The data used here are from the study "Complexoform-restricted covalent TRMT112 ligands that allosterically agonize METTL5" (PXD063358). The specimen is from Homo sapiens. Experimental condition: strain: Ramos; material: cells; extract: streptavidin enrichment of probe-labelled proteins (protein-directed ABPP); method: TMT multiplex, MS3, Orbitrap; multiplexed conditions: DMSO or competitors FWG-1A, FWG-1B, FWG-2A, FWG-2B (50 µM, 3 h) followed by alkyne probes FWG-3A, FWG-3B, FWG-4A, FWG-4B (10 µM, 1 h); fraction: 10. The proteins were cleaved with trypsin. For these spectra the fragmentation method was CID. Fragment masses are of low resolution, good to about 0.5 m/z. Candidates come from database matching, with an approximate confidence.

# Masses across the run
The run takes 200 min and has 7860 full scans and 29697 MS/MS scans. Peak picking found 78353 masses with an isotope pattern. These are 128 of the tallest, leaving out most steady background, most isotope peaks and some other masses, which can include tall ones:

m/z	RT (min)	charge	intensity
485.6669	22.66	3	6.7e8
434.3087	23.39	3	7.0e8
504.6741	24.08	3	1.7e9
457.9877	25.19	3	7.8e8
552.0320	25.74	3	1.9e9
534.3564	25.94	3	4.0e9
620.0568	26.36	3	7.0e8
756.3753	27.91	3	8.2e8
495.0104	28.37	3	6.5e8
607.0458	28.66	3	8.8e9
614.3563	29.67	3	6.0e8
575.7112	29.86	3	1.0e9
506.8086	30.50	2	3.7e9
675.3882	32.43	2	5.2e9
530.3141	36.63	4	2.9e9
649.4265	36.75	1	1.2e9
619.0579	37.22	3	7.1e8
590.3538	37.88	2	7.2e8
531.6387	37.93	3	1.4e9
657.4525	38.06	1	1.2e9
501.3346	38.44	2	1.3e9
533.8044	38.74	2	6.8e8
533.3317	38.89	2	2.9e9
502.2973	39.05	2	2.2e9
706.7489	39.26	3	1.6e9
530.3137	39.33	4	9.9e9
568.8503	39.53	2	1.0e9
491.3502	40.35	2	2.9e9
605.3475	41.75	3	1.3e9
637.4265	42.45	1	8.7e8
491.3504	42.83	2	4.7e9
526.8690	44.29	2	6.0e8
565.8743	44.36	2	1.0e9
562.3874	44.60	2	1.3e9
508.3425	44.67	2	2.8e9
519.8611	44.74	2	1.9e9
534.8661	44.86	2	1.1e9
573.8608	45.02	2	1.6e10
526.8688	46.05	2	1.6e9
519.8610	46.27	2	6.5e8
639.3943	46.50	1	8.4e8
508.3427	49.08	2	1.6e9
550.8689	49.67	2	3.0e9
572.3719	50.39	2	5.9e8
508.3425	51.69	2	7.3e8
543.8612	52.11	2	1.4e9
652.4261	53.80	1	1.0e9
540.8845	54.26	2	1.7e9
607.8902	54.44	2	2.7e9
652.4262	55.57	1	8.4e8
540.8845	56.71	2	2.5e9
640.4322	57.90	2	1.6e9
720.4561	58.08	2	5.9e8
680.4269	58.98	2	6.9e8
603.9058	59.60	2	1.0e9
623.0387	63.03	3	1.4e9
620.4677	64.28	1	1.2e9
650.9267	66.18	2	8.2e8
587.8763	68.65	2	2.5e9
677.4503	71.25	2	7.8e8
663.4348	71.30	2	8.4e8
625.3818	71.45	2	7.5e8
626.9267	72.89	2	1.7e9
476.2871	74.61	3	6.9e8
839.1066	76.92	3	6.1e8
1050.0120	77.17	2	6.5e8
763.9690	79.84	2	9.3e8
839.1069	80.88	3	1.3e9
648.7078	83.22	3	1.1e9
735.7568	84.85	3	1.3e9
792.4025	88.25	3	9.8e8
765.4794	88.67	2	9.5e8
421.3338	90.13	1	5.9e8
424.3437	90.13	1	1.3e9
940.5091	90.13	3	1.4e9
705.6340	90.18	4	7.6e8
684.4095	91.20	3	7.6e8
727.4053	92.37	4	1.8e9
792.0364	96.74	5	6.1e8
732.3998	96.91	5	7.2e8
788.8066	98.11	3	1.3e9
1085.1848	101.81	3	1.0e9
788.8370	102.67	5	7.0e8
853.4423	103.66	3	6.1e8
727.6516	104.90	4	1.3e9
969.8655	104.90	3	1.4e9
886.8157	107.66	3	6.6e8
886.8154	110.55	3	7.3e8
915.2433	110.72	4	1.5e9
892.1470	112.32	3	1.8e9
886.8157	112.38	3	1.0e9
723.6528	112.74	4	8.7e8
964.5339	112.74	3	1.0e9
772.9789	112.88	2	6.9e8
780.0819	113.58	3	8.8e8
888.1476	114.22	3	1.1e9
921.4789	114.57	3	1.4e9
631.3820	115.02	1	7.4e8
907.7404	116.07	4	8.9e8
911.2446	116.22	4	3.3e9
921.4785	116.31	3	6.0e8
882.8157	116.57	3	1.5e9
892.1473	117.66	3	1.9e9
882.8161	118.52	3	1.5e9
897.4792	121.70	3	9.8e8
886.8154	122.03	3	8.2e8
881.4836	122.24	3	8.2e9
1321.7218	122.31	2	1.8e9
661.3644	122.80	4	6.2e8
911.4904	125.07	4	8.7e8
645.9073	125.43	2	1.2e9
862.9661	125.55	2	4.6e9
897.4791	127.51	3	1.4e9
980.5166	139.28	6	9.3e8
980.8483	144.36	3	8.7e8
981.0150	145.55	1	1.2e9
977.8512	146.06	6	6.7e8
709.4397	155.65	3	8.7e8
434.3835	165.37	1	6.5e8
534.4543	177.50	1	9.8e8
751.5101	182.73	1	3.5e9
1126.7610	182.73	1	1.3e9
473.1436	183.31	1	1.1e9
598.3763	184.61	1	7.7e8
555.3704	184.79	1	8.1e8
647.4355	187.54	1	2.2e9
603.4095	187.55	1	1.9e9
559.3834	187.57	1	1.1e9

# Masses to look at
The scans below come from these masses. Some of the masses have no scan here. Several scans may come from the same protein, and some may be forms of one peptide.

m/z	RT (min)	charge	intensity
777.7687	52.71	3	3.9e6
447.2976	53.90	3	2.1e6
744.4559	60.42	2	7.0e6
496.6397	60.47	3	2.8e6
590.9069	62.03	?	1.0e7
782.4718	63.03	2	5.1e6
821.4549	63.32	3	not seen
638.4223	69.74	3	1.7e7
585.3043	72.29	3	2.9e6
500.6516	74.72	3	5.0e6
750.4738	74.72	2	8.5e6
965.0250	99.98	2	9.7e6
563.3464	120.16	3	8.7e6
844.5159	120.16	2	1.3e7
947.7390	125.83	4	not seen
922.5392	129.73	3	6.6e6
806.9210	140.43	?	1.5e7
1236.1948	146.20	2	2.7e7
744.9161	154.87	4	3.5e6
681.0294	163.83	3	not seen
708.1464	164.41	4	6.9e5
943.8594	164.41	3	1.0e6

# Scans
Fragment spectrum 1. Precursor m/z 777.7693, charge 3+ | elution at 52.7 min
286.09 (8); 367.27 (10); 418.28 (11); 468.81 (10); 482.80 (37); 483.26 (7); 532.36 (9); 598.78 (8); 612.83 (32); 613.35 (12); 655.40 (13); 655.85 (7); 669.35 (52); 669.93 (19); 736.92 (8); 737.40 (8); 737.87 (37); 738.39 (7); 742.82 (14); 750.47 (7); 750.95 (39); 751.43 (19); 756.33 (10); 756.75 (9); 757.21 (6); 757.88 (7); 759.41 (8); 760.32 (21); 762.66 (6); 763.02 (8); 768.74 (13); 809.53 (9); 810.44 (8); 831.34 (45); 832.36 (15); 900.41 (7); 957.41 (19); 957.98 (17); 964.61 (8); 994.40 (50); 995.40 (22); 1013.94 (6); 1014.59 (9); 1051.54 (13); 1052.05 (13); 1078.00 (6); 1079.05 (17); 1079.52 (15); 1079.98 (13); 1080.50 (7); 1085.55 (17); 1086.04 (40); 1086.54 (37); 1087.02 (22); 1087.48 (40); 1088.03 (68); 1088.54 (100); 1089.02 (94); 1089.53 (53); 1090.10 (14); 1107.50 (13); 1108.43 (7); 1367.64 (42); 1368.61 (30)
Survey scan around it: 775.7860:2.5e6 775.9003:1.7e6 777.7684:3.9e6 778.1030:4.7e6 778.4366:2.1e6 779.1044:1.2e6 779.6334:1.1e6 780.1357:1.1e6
Assigned peaks: 831.34 y8 | 994.40 y9 +Y | 1107.50 y10 +I | 1367.64 y12 +PY | 900.41 y13(2+) +K[TMTpro] | 957.41 y14(2+) +N | 418.28 b1 +[TMTpro]-L | 532.36 b2 +N | 964.61 b3 +K[TMTpro] | 482.80 b3(2+) | 612.83 b5(2+) +PY | 669.35 b6(2+) +I | 750.95 b7(2+) +Y | 1014.59 b13(2+) | 1079.05 b14(2+) +E | 286.09 y2-18 | 756.33 y7-18 | 832.36 y8 isotope | 995.40 y9 isotope | 1108.43 y10 isotope | 1368.61 y12 isotope
Match: [TMTpro]-LNK[TMTpro]PYIYGPTSQGER
ID confidence: 99%
Runners-up: none
Source protein: General transcription and DNA repair factor IIH helicase/translocase subunit XPB (ERCC3, P19447)

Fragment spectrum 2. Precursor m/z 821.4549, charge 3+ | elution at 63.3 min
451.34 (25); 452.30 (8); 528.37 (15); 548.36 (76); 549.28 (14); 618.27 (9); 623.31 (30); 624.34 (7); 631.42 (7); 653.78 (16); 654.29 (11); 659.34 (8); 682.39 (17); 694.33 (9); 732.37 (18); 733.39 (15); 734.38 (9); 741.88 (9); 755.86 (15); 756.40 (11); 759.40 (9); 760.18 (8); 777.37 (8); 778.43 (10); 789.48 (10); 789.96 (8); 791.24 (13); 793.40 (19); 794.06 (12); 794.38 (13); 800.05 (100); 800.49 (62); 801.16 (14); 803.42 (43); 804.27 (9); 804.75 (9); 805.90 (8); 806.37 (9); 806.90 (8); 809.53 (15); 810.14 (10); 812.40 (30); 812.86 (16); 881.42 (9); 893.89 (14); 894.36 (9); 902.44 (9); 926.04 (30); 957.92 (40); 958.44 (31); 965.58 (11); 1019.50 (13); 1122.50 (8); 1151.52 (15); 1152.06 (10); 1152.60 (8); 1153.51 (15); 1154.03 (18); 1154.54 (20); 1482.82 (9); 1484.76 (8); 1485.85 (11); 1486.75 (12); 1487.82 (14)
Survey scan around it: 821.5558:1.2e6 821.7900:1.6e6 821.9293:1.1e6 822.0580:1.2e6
Assigned peaks: 451.34 y1 +K[TMTpro] | 548.36 y2 +P | 812.86 y11(2+) | 618.27 b5(2+) | 653.78 b6(2+) +A | 682.39 b7(2+) +G | 755.86 b8(2+) +F | 893.89 b10(2+) +EM[Oxidation] | 957.92 b11(2+) +Q | 659.34 y3-17 | 806.37 y4-17 | 452.30 y1 isotope | 549.28 y2 isotope
Match: [TMTpro]-K[TMTpro]TFSYAGFEM[Oxidation]QPK[TMTpro]
ID confidence: 99%
Runners-up: none
Source protein: T-complex protein 1 subunit eta (CCT7, Q99832)

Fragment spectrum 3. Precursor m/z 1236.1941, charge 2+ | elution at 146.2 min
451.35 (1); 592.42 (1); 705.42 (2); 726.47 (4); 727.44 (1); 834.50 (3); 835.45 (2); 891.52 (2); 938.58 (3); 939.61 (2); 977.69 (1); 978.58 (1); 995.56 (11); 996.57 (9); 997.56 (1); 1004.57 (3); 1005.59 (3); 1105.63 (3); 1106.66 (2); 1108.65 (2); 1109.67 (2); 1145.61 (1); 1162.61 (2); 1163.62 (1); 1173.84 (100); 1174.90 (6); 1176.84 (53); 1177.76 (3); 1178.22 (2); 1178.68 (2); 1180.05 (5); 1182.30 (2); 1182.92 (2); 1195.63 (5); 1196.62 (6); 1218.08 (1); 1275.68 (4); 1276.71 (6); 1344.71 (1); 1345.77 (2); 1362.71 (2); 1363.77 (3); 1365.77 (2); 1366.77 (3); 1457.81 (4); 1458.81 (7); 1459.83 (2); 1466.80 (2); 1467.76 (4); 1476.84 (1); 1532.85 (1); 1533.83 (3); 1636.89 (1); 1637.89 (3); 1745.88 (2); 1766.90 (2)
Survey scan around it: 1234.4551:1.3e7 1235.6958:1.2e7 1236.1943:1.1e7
Assigned peaks: 451.35 y1 +K[TMTpro] | 726.47 y3 +FQ | 938.58 y5 +PD | 995.56 y6 +G | 1108.65 y7 +I | 1195.63 y8 +S | 1365.77 y10 +GL | 1466.80 y11 +T | 705.42 b3 +[TMTpro]-TWI | 834.50 b4 +E | 891.52 b5 +G | 1004.57 b6 +L | 1105.63 b7 +T | 1162.61 b8 +G | 1275.68 b9 +L | 1532.85 b12 +SIG | 1344.71 b10-18 | 1457.81 b11-18 | 1458.81 b11-17 | 727.44 y3 isotope | 835.45 b4 isotope | 939.61 y5 isotope | 996.57 y6 isotope | 1106.66 b7 isotope | 1163.62 b8 isotope | 1459.83 b11-17 isotope
Match: [TMTpro]-TWIEGLTGLSIGPDFQK[TMTpro] via the M+1 peak
ID confidence: 99%
Runners-up: none
Source protein: Calponin-2 (CNN2, Q99439)

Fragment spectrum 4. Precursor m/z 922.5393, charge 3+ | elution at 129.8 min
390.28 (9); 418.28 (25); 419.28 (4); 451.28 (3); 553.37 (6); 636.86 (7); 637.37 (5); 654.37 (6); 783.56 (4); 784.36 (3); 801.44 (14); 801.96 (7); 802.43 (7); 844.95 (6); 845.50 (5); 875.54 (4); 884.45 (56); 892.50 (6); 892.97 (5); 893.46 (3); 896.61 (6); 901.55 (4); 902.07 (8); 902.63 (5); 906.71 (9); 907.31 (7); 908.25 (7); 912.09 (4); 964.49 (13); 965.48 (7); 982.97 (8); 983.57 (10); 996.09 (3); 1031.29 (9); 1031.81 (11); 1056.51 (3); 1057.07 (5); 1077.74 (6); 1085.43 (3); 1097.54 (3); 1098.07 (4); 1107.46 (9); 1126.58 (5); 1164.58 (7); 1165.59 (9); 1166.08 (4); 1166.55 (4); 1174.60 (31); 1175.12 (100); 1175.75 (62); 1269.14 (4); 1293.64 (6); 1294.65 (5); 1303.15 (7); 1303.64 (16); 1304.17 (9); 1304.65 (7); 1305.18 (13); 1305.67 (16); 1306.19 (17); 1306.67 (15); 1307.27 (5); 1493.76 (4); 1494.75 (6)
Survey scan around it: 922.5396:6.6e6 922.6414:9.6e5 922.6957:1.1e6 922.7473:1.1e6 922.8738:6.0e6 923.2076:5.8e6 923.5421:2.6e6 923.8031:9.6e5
Assigned peaks: 553.37 y5 | 654.37 y6 +T | 801.44 y7 +F | 964.49 y8 +Y | 1164.58 y10 +SL | 1293.64 y11 +E | 1493.76 y13 +SL | 1175.12 y18(2+) | 418.28 b1 +[TMTpro]-L | 636.86 b6(2+) | 844.95 b10(2+) | 901.55 b11(2+) +L | 983.57 b12(2+) +Y | 1056.51 b13(2+) +F | 1107.46 b14(2+) +T | 1165.59 y18-18(2+) | 390.28 a1 | 419.28 b1 isotope | 965.48 y8 isotope | 1294.65 y11 isotope
Match: [TMTpro]-LPPK[TMTpro]VESLESLYFTPIPAR
ID confidence: 99%
Runners-up: none
Source protein: Nuclear mitotic apparatus protein 1 (NUMA1, Q14980)

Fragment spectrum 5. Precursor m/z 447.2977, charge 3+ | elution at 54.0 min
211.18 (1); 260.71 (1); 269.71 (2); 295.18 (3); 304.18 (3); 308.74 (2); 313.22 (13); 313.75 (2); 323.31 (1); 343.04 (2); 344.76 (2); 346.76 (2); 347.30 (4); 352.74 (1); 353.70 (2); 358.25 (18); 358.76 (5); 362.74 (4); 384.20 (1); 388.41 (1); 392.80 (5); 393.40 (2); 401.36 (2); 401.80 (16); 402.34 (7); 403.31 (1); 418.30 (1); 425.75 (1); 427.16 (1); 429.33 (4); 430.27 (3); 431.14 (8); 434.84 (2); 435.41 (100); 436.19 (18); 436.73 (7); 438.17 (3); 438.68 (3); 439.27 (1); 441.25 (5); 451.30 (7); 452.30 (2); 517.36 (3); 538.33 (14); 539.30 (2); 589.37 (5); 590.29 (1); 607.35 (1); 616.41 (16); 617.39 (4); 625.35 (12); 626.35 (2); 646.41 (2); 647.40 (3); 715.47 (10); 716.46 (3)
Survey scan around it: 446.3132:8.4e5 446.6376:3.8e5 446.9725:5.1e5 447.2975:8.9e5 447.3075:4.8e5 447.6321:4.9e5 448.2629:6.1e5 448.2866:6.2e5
Assigned peaks: 451.30 y1 +K[TMTpro] | 538.33 y2 +S | 625.35 y3 +S | 313.22 y3(2+) | 362.74 y4(2+) +V | 517.36 b2 +[TMTpro]-IV | 616.41 b3 +V | 715.47 b4 +V | 358.25 b4(2+) | 401.80 b5(2+) +S | 452.30 y1 isotope | 539.30 y2 isotope | 617.39 b3 isotope | 626.35 y3 isotope | 716.46 b4 isotope
Match: [TMTpro]-IVVVSSK[TMTpro]
ID confidence: 99%
Runners-up: none
Source protein: Retinol dehydrogenase 14 (RDH14, Q9HBH5)

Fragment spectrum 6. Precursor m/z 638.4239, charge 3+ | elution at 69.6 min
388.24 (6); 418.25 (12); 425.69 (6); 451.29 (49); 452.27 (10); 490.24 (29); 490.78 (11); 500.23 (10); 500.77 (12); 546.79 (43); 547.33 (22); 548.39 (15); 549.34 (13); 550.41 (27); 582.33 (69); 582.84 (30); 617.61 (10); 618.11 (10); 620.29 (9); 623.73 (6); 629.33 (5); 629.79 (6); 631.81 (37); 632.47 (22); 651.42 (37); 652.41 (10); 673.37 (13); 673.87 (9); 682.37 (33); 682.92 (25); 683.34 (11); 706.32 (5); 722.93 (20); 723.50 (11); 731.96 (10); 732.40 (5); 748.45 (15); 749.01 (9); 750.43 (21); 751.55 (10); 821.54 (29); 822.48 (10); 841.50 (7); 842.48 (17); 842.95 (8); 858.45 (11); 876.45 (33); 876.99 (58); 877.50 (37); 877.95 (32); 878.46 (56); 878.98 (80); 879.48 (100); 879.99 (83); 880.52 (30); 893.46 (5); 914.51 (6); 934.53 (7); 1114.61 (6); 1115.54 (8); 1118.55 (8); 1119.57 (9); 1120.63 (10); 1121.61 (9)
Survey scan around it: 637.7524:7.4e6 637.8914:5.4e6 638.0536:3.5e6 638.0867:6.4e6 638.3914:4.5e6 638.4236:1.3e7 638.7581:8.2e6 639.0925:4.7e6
Assigned peaks: 451.29 y1 +K[TMTpro] | 550.41 y2 +V | 651.42 y3 +T | 750.43 y4 +V | 821.54 y5 +A | 934.53 y6 +I | 748.45 y8(2+) +K[TMTpro]E | 418.25 b1 +[TMTpro]-I | 425.69 b2(2+) +K[TMTpro] | 490.24 b3(2+) +E | 546.79 b4(2+) +I | 582.33 b5(2+) +A | 631.81 b6(2+) +V | 682.37 b7(2+) +T | 731.96 b8(2+) +V | 673.37 b7-18(2+) | 722.93 b8-18(2+) | 452.27 y1 isotope | 652.41 y3 isotope | 751.55 y4 isotope | 822.48 y5 isotope
Match: [TMTpro]-IK[TMTpro]EIAVTVK[TMTpro]
ID confidence: 99%
Runners-up: none
Source protein: T-complex protein 1 subunit eta (CCT7, Q99832)

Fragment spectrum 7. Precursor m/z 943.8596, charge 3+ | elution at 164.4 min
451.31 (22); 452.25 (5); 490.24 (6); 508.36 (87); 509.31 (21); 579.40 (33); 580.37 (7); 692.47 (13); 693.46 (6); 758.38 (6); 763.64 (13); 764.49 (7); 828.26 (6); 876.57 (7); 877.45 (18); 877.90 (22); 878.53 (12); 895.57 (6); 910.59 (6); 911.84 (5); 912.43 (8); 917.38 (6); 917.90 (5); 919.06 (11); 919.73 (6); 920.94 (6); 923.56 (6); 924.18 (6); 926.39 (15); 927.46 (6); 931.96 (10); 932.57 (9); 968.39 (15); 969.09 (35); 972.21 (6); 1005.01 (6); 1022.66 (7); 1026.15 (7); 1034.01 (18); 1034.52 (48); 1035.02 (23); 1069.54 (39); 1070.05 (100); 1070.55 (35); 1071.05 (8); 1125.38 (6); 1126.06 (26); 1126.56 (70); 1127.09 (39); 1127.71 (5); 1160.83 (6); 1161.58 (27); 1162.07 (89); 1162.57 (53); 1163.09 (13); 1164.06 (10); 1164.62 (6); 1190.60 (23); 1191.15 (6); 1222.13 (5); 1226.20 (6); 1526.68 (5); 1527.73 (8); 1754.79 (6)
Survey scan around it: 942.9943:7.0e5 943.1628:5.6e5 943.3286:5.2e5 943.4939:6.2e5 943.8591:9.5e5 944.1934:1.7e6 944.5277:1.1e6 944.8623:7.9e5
Assigned peaks: 451.31 y1 +K[TMTpro] | 508.36 y2 +G | 579.40 y3 +A | 692.47 y4 +L | 763.64 y5 +A | 876.57 y6 +L | 1526.68 b11 | 877.90 b13(2+) +QV | 1034.52 b16(2+) +SLL | 1070.05 b17(2+) +A | 1126.56 b18(2+) +L | 1162.07 b19(2+) +A | 1190.60 b20(2+) +G | 968.39 b15-18(2+) | 452.25 y1 isotope | 509.31 y2 isotope | 580.37 y3 isotope | 693.46 y4 isotope | 764.49 y5 isotope
Match: [TMTpro]-DLFESGNMTQVQVSLLALAGK[TMTpro]
ID confidence: 90%
Runners-up: none
Source protein: Calponin-2 (CNN2, Q99439)

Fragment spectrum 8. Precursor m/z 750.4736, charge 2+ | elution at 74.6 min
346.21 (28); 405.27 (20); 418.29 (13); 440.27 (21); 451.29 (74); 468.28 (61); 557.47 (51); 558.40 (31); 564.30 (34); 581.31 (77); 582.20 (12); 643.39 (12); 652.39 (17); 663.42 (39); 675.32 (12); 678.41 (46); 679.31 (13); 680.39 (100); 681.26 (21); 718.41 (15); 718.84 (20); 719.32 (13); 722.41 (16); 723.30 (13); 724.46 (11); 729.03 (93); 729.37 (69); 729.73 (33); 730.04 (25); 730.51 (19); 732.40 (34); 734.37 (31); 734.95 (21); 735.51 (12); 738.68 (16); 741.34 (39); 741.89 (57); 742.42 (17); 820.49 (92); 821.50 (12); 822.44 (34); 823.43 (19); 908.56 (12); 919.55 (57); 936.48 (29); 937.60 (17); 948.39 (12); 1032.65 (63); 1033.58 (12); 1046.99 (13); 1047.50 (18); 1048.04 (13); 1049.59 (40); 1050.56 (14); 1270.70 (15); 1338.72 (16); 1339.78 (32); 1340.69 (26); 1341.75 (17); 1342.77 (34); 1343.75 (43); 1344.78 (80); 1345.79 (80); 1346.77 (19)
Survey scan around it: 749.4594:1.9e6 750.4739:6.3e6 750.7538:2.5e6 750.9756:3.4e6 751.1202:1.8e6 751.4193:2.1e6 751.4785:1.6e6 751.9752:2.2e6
Assigned peaks: 451.29 y1 +K[TMTpro] | 564.30 y2 +L | 678.41 y3 +N | 820.49 y5 +AA | 919.55 y6 +V | 1032.65 y7 +L | 468.28 b1 +[TMTpro]-Y | 581.31 b2 +L | 680.39 b3 +V | 822.44 b5 +AA | 936.48 b6 +N | 1049.59 b7 +L | 440.27 a1 | 652.39 a3 | 908.56 a6 | 741.34 parent-18(2+) | 582.20 b2 isotope | 679.31 y3 isotope | 681.26 b3 isotope | 821.50 y5 isotope | 823.43 b5 isotope | 937.60 b6 isotope | 1033.58 y7 isotope | 1050.56 b7 isotope
Match: [TMTpro]-YLVAANLK[TMTpro]
ID confidence: 99%
Runners-up: none
Source protein: DNA topoisomerase 2-binding protein 1 (TOPBP1, Q92547)

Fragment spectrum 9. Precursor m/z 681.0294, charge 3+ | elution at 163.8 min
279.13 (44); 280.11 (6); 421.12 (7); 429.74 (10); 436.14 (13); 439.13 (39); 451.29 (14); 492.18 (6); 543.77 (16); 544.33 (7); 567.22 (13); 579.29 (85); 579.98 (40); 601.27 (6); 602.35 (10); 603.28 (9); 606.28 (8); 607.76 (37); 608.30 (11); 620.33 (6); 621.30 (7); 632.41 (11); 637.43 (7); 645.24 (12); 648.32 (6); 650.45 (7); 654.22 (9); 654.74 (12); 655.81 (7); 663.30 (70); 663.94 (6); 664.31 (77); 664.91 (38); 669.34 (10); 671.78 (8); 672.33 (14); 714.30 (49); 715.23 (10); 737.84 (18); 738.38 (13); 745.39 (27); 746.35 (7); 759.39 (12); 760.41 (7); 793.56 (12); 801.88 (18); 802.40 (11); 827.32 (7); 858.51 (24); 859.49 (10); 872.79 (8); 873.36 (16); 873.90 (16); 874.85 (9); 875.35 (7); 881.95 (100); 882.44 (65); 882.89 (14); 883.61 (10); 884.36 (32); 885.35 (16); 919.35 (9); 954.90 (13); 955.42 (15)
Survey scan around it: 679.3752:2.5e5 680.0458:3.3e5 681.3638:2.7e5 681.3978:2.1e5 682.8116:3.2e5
Assigned peaks: 279.13 y2 +PY | 439.13 y3 +C[Carbamidomethyl] | 567.22 y4 +Q | 714.30 y5 +F | 827.32 y6 +I | 884.36 y7 +G | 955.42 y8 +A | 632.41 b3 +[TMTpro]-LDV | 745.39 b4 +L | 858.51 b5 +I | 543.77 b7(2+) +NN | 579.29 b8(2+) +A | 607.76 b9(2+) +G | 664.31 b10(2+) +I | 737.84 b11(2+) +F | 801.88 b12(2+) +Q | 881.95 b13(2+) +C[Carbamidomethyl] | 421.12 y3-18 | 715.23 y5 isotope | 746.35 b4 isotope | 859.49 b5 isotope | 885.35 y7 isotope
Match: [TMTpro]-LDVLINNAGIFQC[Carbamidomethyl]PY
ID confidence: 99%
Runners-up: none
Source protein: Retinol dehydrogenase 14 (RDH14, Q9HBH5)

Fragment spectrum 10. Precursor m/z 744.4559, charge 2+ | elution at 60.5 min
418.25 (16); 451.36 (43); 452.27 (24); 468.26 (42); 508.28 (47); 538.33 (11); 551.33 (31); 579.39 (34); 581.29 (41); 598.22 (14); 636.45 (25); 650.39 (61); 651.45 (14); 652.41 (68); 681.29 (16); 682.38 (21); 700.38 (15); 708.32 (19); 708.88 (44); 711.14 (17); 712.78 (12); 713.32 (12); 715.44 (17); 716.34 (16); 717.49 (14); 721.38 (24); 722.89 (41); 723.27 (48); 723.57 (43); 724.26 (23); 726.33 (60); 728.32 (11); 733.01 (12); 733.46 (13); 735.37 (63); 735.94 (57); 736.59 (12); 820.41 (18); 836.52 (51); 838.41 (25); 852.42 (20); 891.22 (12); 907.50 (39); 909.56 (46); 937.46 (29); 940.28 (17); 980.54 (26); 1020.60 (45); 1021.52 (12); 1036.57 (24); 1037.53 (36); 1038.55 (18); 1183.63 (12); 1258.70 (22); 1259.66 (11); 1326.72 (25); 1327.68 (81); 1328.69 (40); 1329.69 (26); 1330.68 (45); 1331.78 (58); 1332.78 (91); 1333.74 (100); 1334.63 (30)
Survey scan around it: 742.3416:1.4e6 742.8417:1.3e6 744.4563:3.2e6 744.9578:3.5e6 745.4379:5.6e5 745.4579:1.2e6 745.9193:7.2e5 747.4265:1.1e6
Assigned peaks: 451.36 y1 +K[TMTpro] | 508.28 y2 +G | 579.39 y3 +A | 650.39 y4 +A | 836.52 y6 +SV | 907.50 y7 +A | 1020.60 y8 +L | 468.26 b1 +[TMTpro]-Y | 581.29 b2 +L | 652.41 b3 +A | 838.41 b5 +SV | 909.56 b6 +A | 980.54 b7 +A | 1037.53 b8 +G | 721.38 b4-18 | 820.41 b5-18 | 735.37 parent-18(2+) | 651.45 y4 isotope | 1021.52 y8 isotope | 1038.55 b8 isotope
Match: [TMTpro]-YLASVAAGK[TMTpro]
ID confidence: 99%
Runners-up: none
Source protein: DNA topoisomerase 2-binding protein 1 (TOPBP1, Q92547)

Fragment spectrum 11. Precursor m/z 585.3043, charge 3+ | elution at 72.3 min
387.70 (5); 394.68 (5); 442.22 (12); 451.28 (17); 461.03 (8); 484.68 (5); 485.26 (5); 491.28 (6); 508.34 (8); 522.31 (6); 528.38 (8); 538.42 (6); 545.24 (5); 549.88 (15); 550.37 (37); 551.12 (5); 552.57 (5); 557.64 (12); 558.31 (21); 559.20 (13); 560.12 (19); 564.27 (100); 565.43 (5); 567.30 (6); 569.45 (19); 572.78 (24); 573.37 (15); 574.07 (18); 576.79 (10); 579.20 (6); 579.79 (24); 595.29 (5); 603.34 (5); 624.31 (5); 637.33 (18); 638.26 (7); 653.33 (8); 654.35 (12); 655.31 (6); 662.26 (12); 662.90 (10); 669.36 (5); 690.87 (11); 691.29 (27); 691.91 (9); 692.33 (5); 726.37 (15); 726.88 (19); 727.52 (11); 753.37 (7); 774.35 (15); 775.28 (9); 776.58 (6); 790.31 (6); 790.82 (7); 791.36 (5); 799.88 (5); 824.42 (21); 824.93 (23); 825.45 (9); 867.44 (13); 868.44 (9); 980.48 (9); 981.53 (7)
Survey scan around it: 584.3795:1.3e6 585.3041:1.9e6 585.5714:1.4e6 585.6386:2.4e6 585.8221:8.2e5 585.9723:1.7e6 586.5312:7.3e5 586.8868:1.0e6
Assigned peaks: 550.37 y4 | 637.33 y5 +S | 774.35 y6 +H | 387.70 y6(2+) | 491.28 b1 +[TMTpro]-W | 654.35 b2 +Y | 753.37 b3 +V | 867.44 b4 +N | 980.48 b5 +L | 638.26 y5 isotope | 655.31 b2 isotope | 775.28 y6 isotope | 868.44 b4 isotope | 981.53 b5 isotope
Match: [TMTpro]-WYVNLHSLM[Oxidation]DR
ID confidence: 99%
Runners-up: none
Source protein: Endonuclease domain-containing 1 protein (ENDOD1, O94919)

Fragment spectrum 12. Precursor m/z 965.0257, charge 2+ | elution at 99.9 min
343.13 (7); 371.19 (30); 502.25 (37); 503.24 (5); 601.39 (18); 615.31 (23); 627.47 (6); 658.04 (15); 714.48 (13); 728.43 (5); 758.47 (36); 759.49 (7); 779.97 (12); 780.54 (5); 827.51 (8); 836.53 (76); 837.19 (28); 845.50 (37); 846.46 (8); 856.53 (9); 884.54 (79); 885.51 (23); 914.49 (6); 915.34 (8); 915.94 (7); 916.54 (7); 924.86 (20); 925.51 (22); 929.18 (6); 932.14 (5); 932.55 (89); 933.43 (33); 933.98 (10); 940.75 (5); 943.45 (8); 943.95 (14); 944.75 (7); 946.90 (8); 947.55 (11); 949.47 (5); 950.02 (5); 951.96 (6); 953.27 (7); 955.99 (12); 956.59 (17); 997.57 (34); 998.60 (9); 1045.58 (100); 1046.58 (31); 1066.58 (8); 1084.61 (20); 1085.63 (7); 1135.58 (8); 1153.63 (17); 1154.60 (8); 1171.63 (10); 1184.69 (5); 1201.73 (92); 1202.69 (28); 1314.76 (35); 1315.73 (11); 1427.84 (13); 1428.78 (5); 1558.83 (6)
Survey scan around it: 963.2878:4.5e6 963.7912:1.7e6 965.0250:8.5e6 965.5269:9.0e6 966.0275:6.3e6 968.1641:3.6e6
Assigned peaks: no ion series assigned
Match: not identified

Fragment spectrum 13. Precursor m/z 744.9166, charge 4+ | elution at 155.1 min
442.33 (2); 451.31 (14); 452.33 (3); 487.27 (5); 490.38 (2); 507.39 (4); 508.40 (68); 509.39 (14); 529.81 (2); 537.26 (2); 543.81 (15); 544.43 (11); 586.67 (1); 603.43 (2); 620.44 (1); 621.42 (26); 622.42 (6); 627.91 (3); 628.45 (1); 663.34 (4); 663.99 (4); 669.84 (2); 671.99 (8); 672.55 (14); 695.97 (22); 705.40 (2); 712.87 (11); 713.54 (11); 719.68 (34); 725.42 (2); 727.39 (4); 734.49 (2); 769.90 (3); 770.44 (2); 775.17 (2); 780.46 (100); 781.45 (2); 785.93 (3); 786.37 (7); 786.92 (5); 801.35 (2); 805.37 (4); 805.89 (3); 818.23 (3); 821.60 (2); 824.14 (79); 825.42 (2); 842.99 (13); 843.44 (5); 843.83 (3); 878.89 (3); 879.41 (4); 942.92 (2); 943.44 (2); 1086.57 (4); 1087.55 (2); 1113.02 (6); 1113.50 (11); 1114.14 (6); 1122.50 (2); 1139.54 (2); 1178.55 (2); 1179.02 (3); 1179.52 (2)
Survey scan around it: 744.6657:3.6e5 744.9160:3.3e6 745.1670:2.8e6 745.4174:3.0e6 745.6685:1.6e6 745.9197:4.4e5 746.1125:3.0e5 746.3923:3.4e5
Assigned peaks: 451.31 y1 +K[TMTpro] | 508.40 y2 +G | 621.42 y3 +L | 734.49 y4 +L | 719.68 y11(2+) | 442.33 b1 +[TMTpro]-H | 801.35 b4 +LVM[Oxidation] | 487.27 b6(2+) +GD | 1086.57 b7 +I | 543.81 b7(2+) | 627.91 b9(2+) +PA | 712.87 b11(2+) +AV | 769.90 b12(2+) +N | 805.37 b13(2+) +A | 878.89 b14(2+) +F | 490.38 y2-18 | 1113.50 b19-18(2+) or b19-17(2+) | 452.33 y1 isotope | 509.39 y2 isotope | 622.42 y3 isotope | 1087.55 b7 isotope
Match: [TMTpro]-HLVM[Oxidation]GDIPAAVNAFQEAASLLGK[TMTpro]
ID confidence: 99%
Runners-up: none
Source protein: Nuclear autoantigenic sperm protein (NASP, P49321)

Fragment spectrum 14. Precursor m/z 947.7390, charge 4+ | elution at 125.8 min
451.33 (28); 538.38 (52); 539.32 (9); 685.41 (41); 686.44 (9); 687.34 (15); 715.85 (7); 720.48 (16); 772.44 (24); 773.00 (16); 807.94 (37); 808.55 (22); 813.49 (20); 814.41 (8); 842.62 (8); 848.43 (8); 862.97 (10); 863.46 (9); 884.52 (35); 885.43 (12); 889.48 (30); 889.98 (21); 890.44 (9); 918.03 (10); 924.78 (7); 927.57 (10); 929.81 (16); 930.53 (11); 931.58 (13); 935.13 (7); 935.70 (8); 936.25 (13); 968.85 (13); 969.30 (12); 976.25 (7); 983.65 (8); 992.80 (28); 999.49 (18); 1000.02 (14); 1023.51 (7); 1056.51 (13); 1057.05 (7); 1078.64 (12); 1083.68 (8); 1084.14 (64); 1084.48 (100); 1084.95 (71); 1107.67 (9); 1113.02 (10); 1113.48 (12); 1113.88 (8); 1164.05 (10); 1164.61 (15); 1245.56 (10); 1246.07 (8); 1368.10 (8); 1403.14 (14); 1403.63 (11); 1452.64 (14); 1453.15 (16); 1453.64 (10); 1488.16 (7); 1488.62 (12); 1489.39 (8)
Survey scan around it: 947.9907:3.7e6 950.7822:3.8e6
Assigned peaks: 451.33 y1 +K[TMTpro] | 538.38 y2 +S | 685.41 y3 +F | 813.49 y4 +Q | 884.52 y5 +A | 983.65 y6 +V | 687.34 b9(2+) | 715.85 b10(2+) +G | 772.44 b11(2+) +L | 807.94 b12(2+) +A | 889.48 b13(2+) +Y | 918.03 b14(2+) +G | 999.49 b15(2+) +Y | 1056.51 b16(2+) +N | 1164.05 b18(2+) +SQ | 1245.56 b19(2+) +Y | 1368.10 b21(2+) +DE | 1403.14 b22(2+) +A | 1453.15 b23(2+) +V | 1488.62 b24(2+) +A | 1078.64 y16-18(2+) | 539.32 y2 isotope | 686.44 y3 isotope | 814.41 y4 isotope | 885.43 y5 isotope
Match: [TMTpro]-LLAETHYQLGLAYGYNSQYDEAVAQFSK[TMTpro]
ID confidence: 99%
Runners-up: none
Source protein: Nuclear autoantigenic sperm protein (NASP, P49321)

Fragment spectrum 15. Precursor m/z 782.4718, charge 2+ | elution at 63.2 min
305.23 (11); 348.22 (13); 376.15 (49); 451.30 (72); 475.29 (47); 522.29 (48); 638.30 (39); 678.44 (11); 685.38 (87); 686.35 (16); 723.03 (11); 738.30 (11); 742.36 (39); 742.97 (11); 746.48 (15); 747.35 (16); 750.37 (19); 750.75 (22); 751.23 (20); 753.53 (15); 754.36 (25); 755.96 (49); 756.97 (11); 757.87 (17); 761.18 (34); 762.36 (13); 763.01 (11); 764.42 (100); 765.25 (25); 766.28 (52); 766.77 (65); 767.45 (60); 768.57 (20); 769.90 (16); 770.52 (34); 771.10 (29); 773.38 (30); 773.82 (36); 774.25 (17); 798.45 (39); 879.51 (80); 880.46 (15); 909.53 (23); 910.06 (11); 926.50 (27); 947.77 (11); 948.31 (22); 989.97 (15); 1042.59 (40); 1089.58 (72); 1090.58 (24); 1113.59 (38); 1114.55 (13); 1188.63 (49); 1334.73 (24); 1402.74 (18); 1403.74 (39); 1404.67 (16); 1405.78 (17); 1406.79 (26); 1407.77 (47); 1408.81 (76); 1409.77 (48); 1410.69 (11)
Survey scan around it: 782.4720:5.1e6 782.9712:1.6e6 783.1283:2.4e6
Assigned peaks: 451.30 y1 +K[TMTpro] | 522.29 y2 +A | 685.38 y3 +Y | 798.45 y4 +I | 926.50 y5 +Q | 1089.58 y6 +Y | 1188.63 y7 +V | 376.15 b1 +[TMTpro]-A | 475.29 b2 +V | 638.30 b3 +Y | 766.28 b4 +Q | 879.51 b5 +I | 1042.59 b6 +Y | 1113.59 b7 +A | 909.53 y5-17 | 348.22 a1 | 773.38 parent-18(2+) | 686.35 y3 isotope | 880.46 b5 isotope | 1090.58 y6 isotope | 1114.55 b7 isotope
Match: [TMTpro]-AVYQIYAK[TMTpro]
ID confidence: 99%
Runners-up: none
Source protein: Protein C-mannosyl-transferase DPY19L3 (DPY19L3, Q6ZPD9)

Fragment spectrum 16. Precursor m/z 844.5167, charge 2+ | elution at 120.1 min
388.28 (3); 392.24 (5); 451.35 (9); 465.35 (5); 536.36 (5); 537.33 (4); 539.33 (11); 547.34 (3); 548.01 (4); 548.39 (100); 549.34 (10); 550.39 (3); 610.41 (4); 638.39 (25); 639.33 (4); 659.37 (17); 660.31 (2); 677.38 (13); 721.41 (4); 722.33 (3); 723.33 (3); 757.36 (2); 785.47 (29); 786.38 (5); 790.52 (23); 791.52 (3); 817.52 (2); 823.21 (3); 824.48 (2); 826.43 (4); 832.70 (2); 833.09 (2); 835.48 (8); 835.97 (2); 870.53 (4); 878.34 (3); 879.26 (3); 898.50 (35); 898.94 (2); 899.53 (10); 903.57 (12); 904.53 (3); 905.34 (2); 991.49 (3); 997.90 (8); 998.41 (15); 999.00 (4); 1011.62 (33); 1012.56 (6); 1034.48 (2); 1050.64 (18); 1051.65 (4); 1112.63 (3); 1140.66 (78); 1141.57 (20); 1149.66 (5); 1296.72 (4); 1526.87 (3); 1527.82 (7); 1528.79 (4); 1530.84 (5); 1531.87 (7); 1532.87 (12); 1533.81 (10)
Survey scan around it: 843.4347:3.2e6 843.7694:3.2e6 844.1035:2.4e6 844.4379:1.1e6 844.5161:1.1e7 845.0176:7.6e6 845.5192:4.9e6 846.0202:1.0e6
Assigned peaks: 451.35 y1 +K[TMTpro] | 548.39 y2 +P | 677.38 y3 +E | 790.52 y4 +L | 903.57 y5 +I | 1050.64 y6 +F | 1149.66 y7 +V | 1296.72 y8 +F | 392.24 b1 +[TMTpro]-S | 539.33 b2 +F | 638.39 b3 +V | 785.47 b4 +F | 898.50 b5 +I | 1011.62 b6 +L | 1140.66 b7 +E | 659.37 y3-18 | 610.41 a3 | 870.53 a5 | 1112.63 a7 | 835.48 parent-18(2+) | 549.34 y2 isotope | 639.33 b3 isotope | 786.38 b4 isotope | 791.52 y4 isotope | 904.53 y5 isotope | 1012.56 b6 isotope | 1051.65 y6 isotope | 1141.57 b7 isotope
Match: [TMTpro]-SFVFILEPK[TMTpro]
ID confidence: 99%
Runners-up: none
Source protein: 1-phosphatidylinositol 4,5-bisphosphate phosphodiesterase gamma-2 (PLCG2, P16885)

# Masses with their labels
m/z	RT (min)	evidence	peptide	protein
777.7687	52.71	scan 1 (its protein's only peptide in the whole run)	[TMTpro]-LNK[TMTpro]PYIYGPTSQGER	ERCC3 (rests on one peptide)
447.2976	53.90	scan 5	[TMTpro]-IVVVSSK[TMTpro]	RDH14
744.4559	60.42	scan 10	[TMTpro]-YLASVAAGK[TMTpro]	TOPBP1
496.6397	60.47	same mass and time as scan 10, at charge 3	[TMTpro]-YLASVAAGK[TMTpro]	TOPBP1
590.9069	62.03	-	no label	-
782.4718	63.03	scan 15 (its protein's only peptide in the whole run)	[TMTpro]-AVYQIYAK[TMTpro]	DPY19L3 (rests on one peptide)
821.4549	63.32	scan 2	[TMTpro]-K[TMTpro]TFSYAGFEM[Oxidation]QPK[TMTpro]	CCT7
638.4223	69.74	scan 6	[TMTpro]-IK[TMTpro]EIAVTVK[TMTpro]	CCT7
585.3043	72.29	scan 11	[TMTpro]-WYVNLHSLM[Oxidation]DR	ENDOD1
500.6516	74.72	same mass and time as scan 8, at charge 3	[TMTpro]-YLVAANLK[TMTpro]	TOPBP1
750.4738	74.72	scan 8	[TMTpro]-YLVAANLK[TMTpro]	TOPBP1
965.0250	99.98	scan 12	no label	-
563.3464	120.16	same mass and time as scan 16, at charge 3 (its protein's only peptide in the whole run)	[TMTpro]-SFVFILEPK[TMTpro]	PLCG2 (rests on one peptide)
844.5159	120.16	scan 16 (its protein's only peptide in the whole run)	[TMTpro]-SFVFILEPK[TMTpro]	PLCG2 (rests on one peptide)
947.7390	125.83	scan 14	[TMTpro]-LLAETHYQLGLAYGYNSQYDEAVAQFSK[TMTpro]	NASP
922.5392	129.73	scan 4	[TMTpro]-LPPK[TMTpro]VESLESLYFTPIPAR	NUMA1
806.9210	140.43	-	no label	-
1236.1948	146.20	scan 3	[TMTpro]-TWIEGLTGLSIGPDFQK[TMTpro] via the M+1 peak	CNN2
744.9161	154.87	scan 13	[TMTpro]-HLVM[Oxidation]GDIPAAVNAFQEAASLLGK[TMTpro]	NASP
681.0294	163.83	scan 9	[TMTpro]-LDVLINNAGIFQC[Carbamidomethyl]PY	RDH14
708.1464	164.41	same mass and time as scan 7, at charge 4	[TMTpro]-DLFESGNMTQVQVSLLALAGK[TMTpro]	CNN2
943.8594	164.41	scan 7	[TMTpro]-DLFESGNMTQVQVSLLALAGK[TMTpro]	CNN2

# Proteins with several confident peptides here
- Scans 2 and 6: 2 peptides of T-complex protein 1 subunit eta (CCT7, Q99832). These scans cover residues 136-144 and 218-230 of its 543 residues.
- Scans 3 and 7: 2 peptides of Calponin-2 (CNN2, Q99439). These scans cover residues 36-52 and 110-130 of its 309 residues.
- Scans 5 and 9: 2 peptides of Retinol dehydrogenase 14 (RDH14, Q9HBH5). These scans cover residues 136-150 and 187-193 of its 336 residues.
- Scans 8 and 10: 2 peptides of DNA topoisomerase 2-binding protein 1 (TOPBP1, Q92547). These scans cover residues 156-163 and 1318-1326 of its 1522 residues.
- Scans 13 and 14: 2 peptides of Nuclear autoantigenic sperm protein (NASP, P49321). These scans cover residues 53-75 and 582-609 of its 788 residues.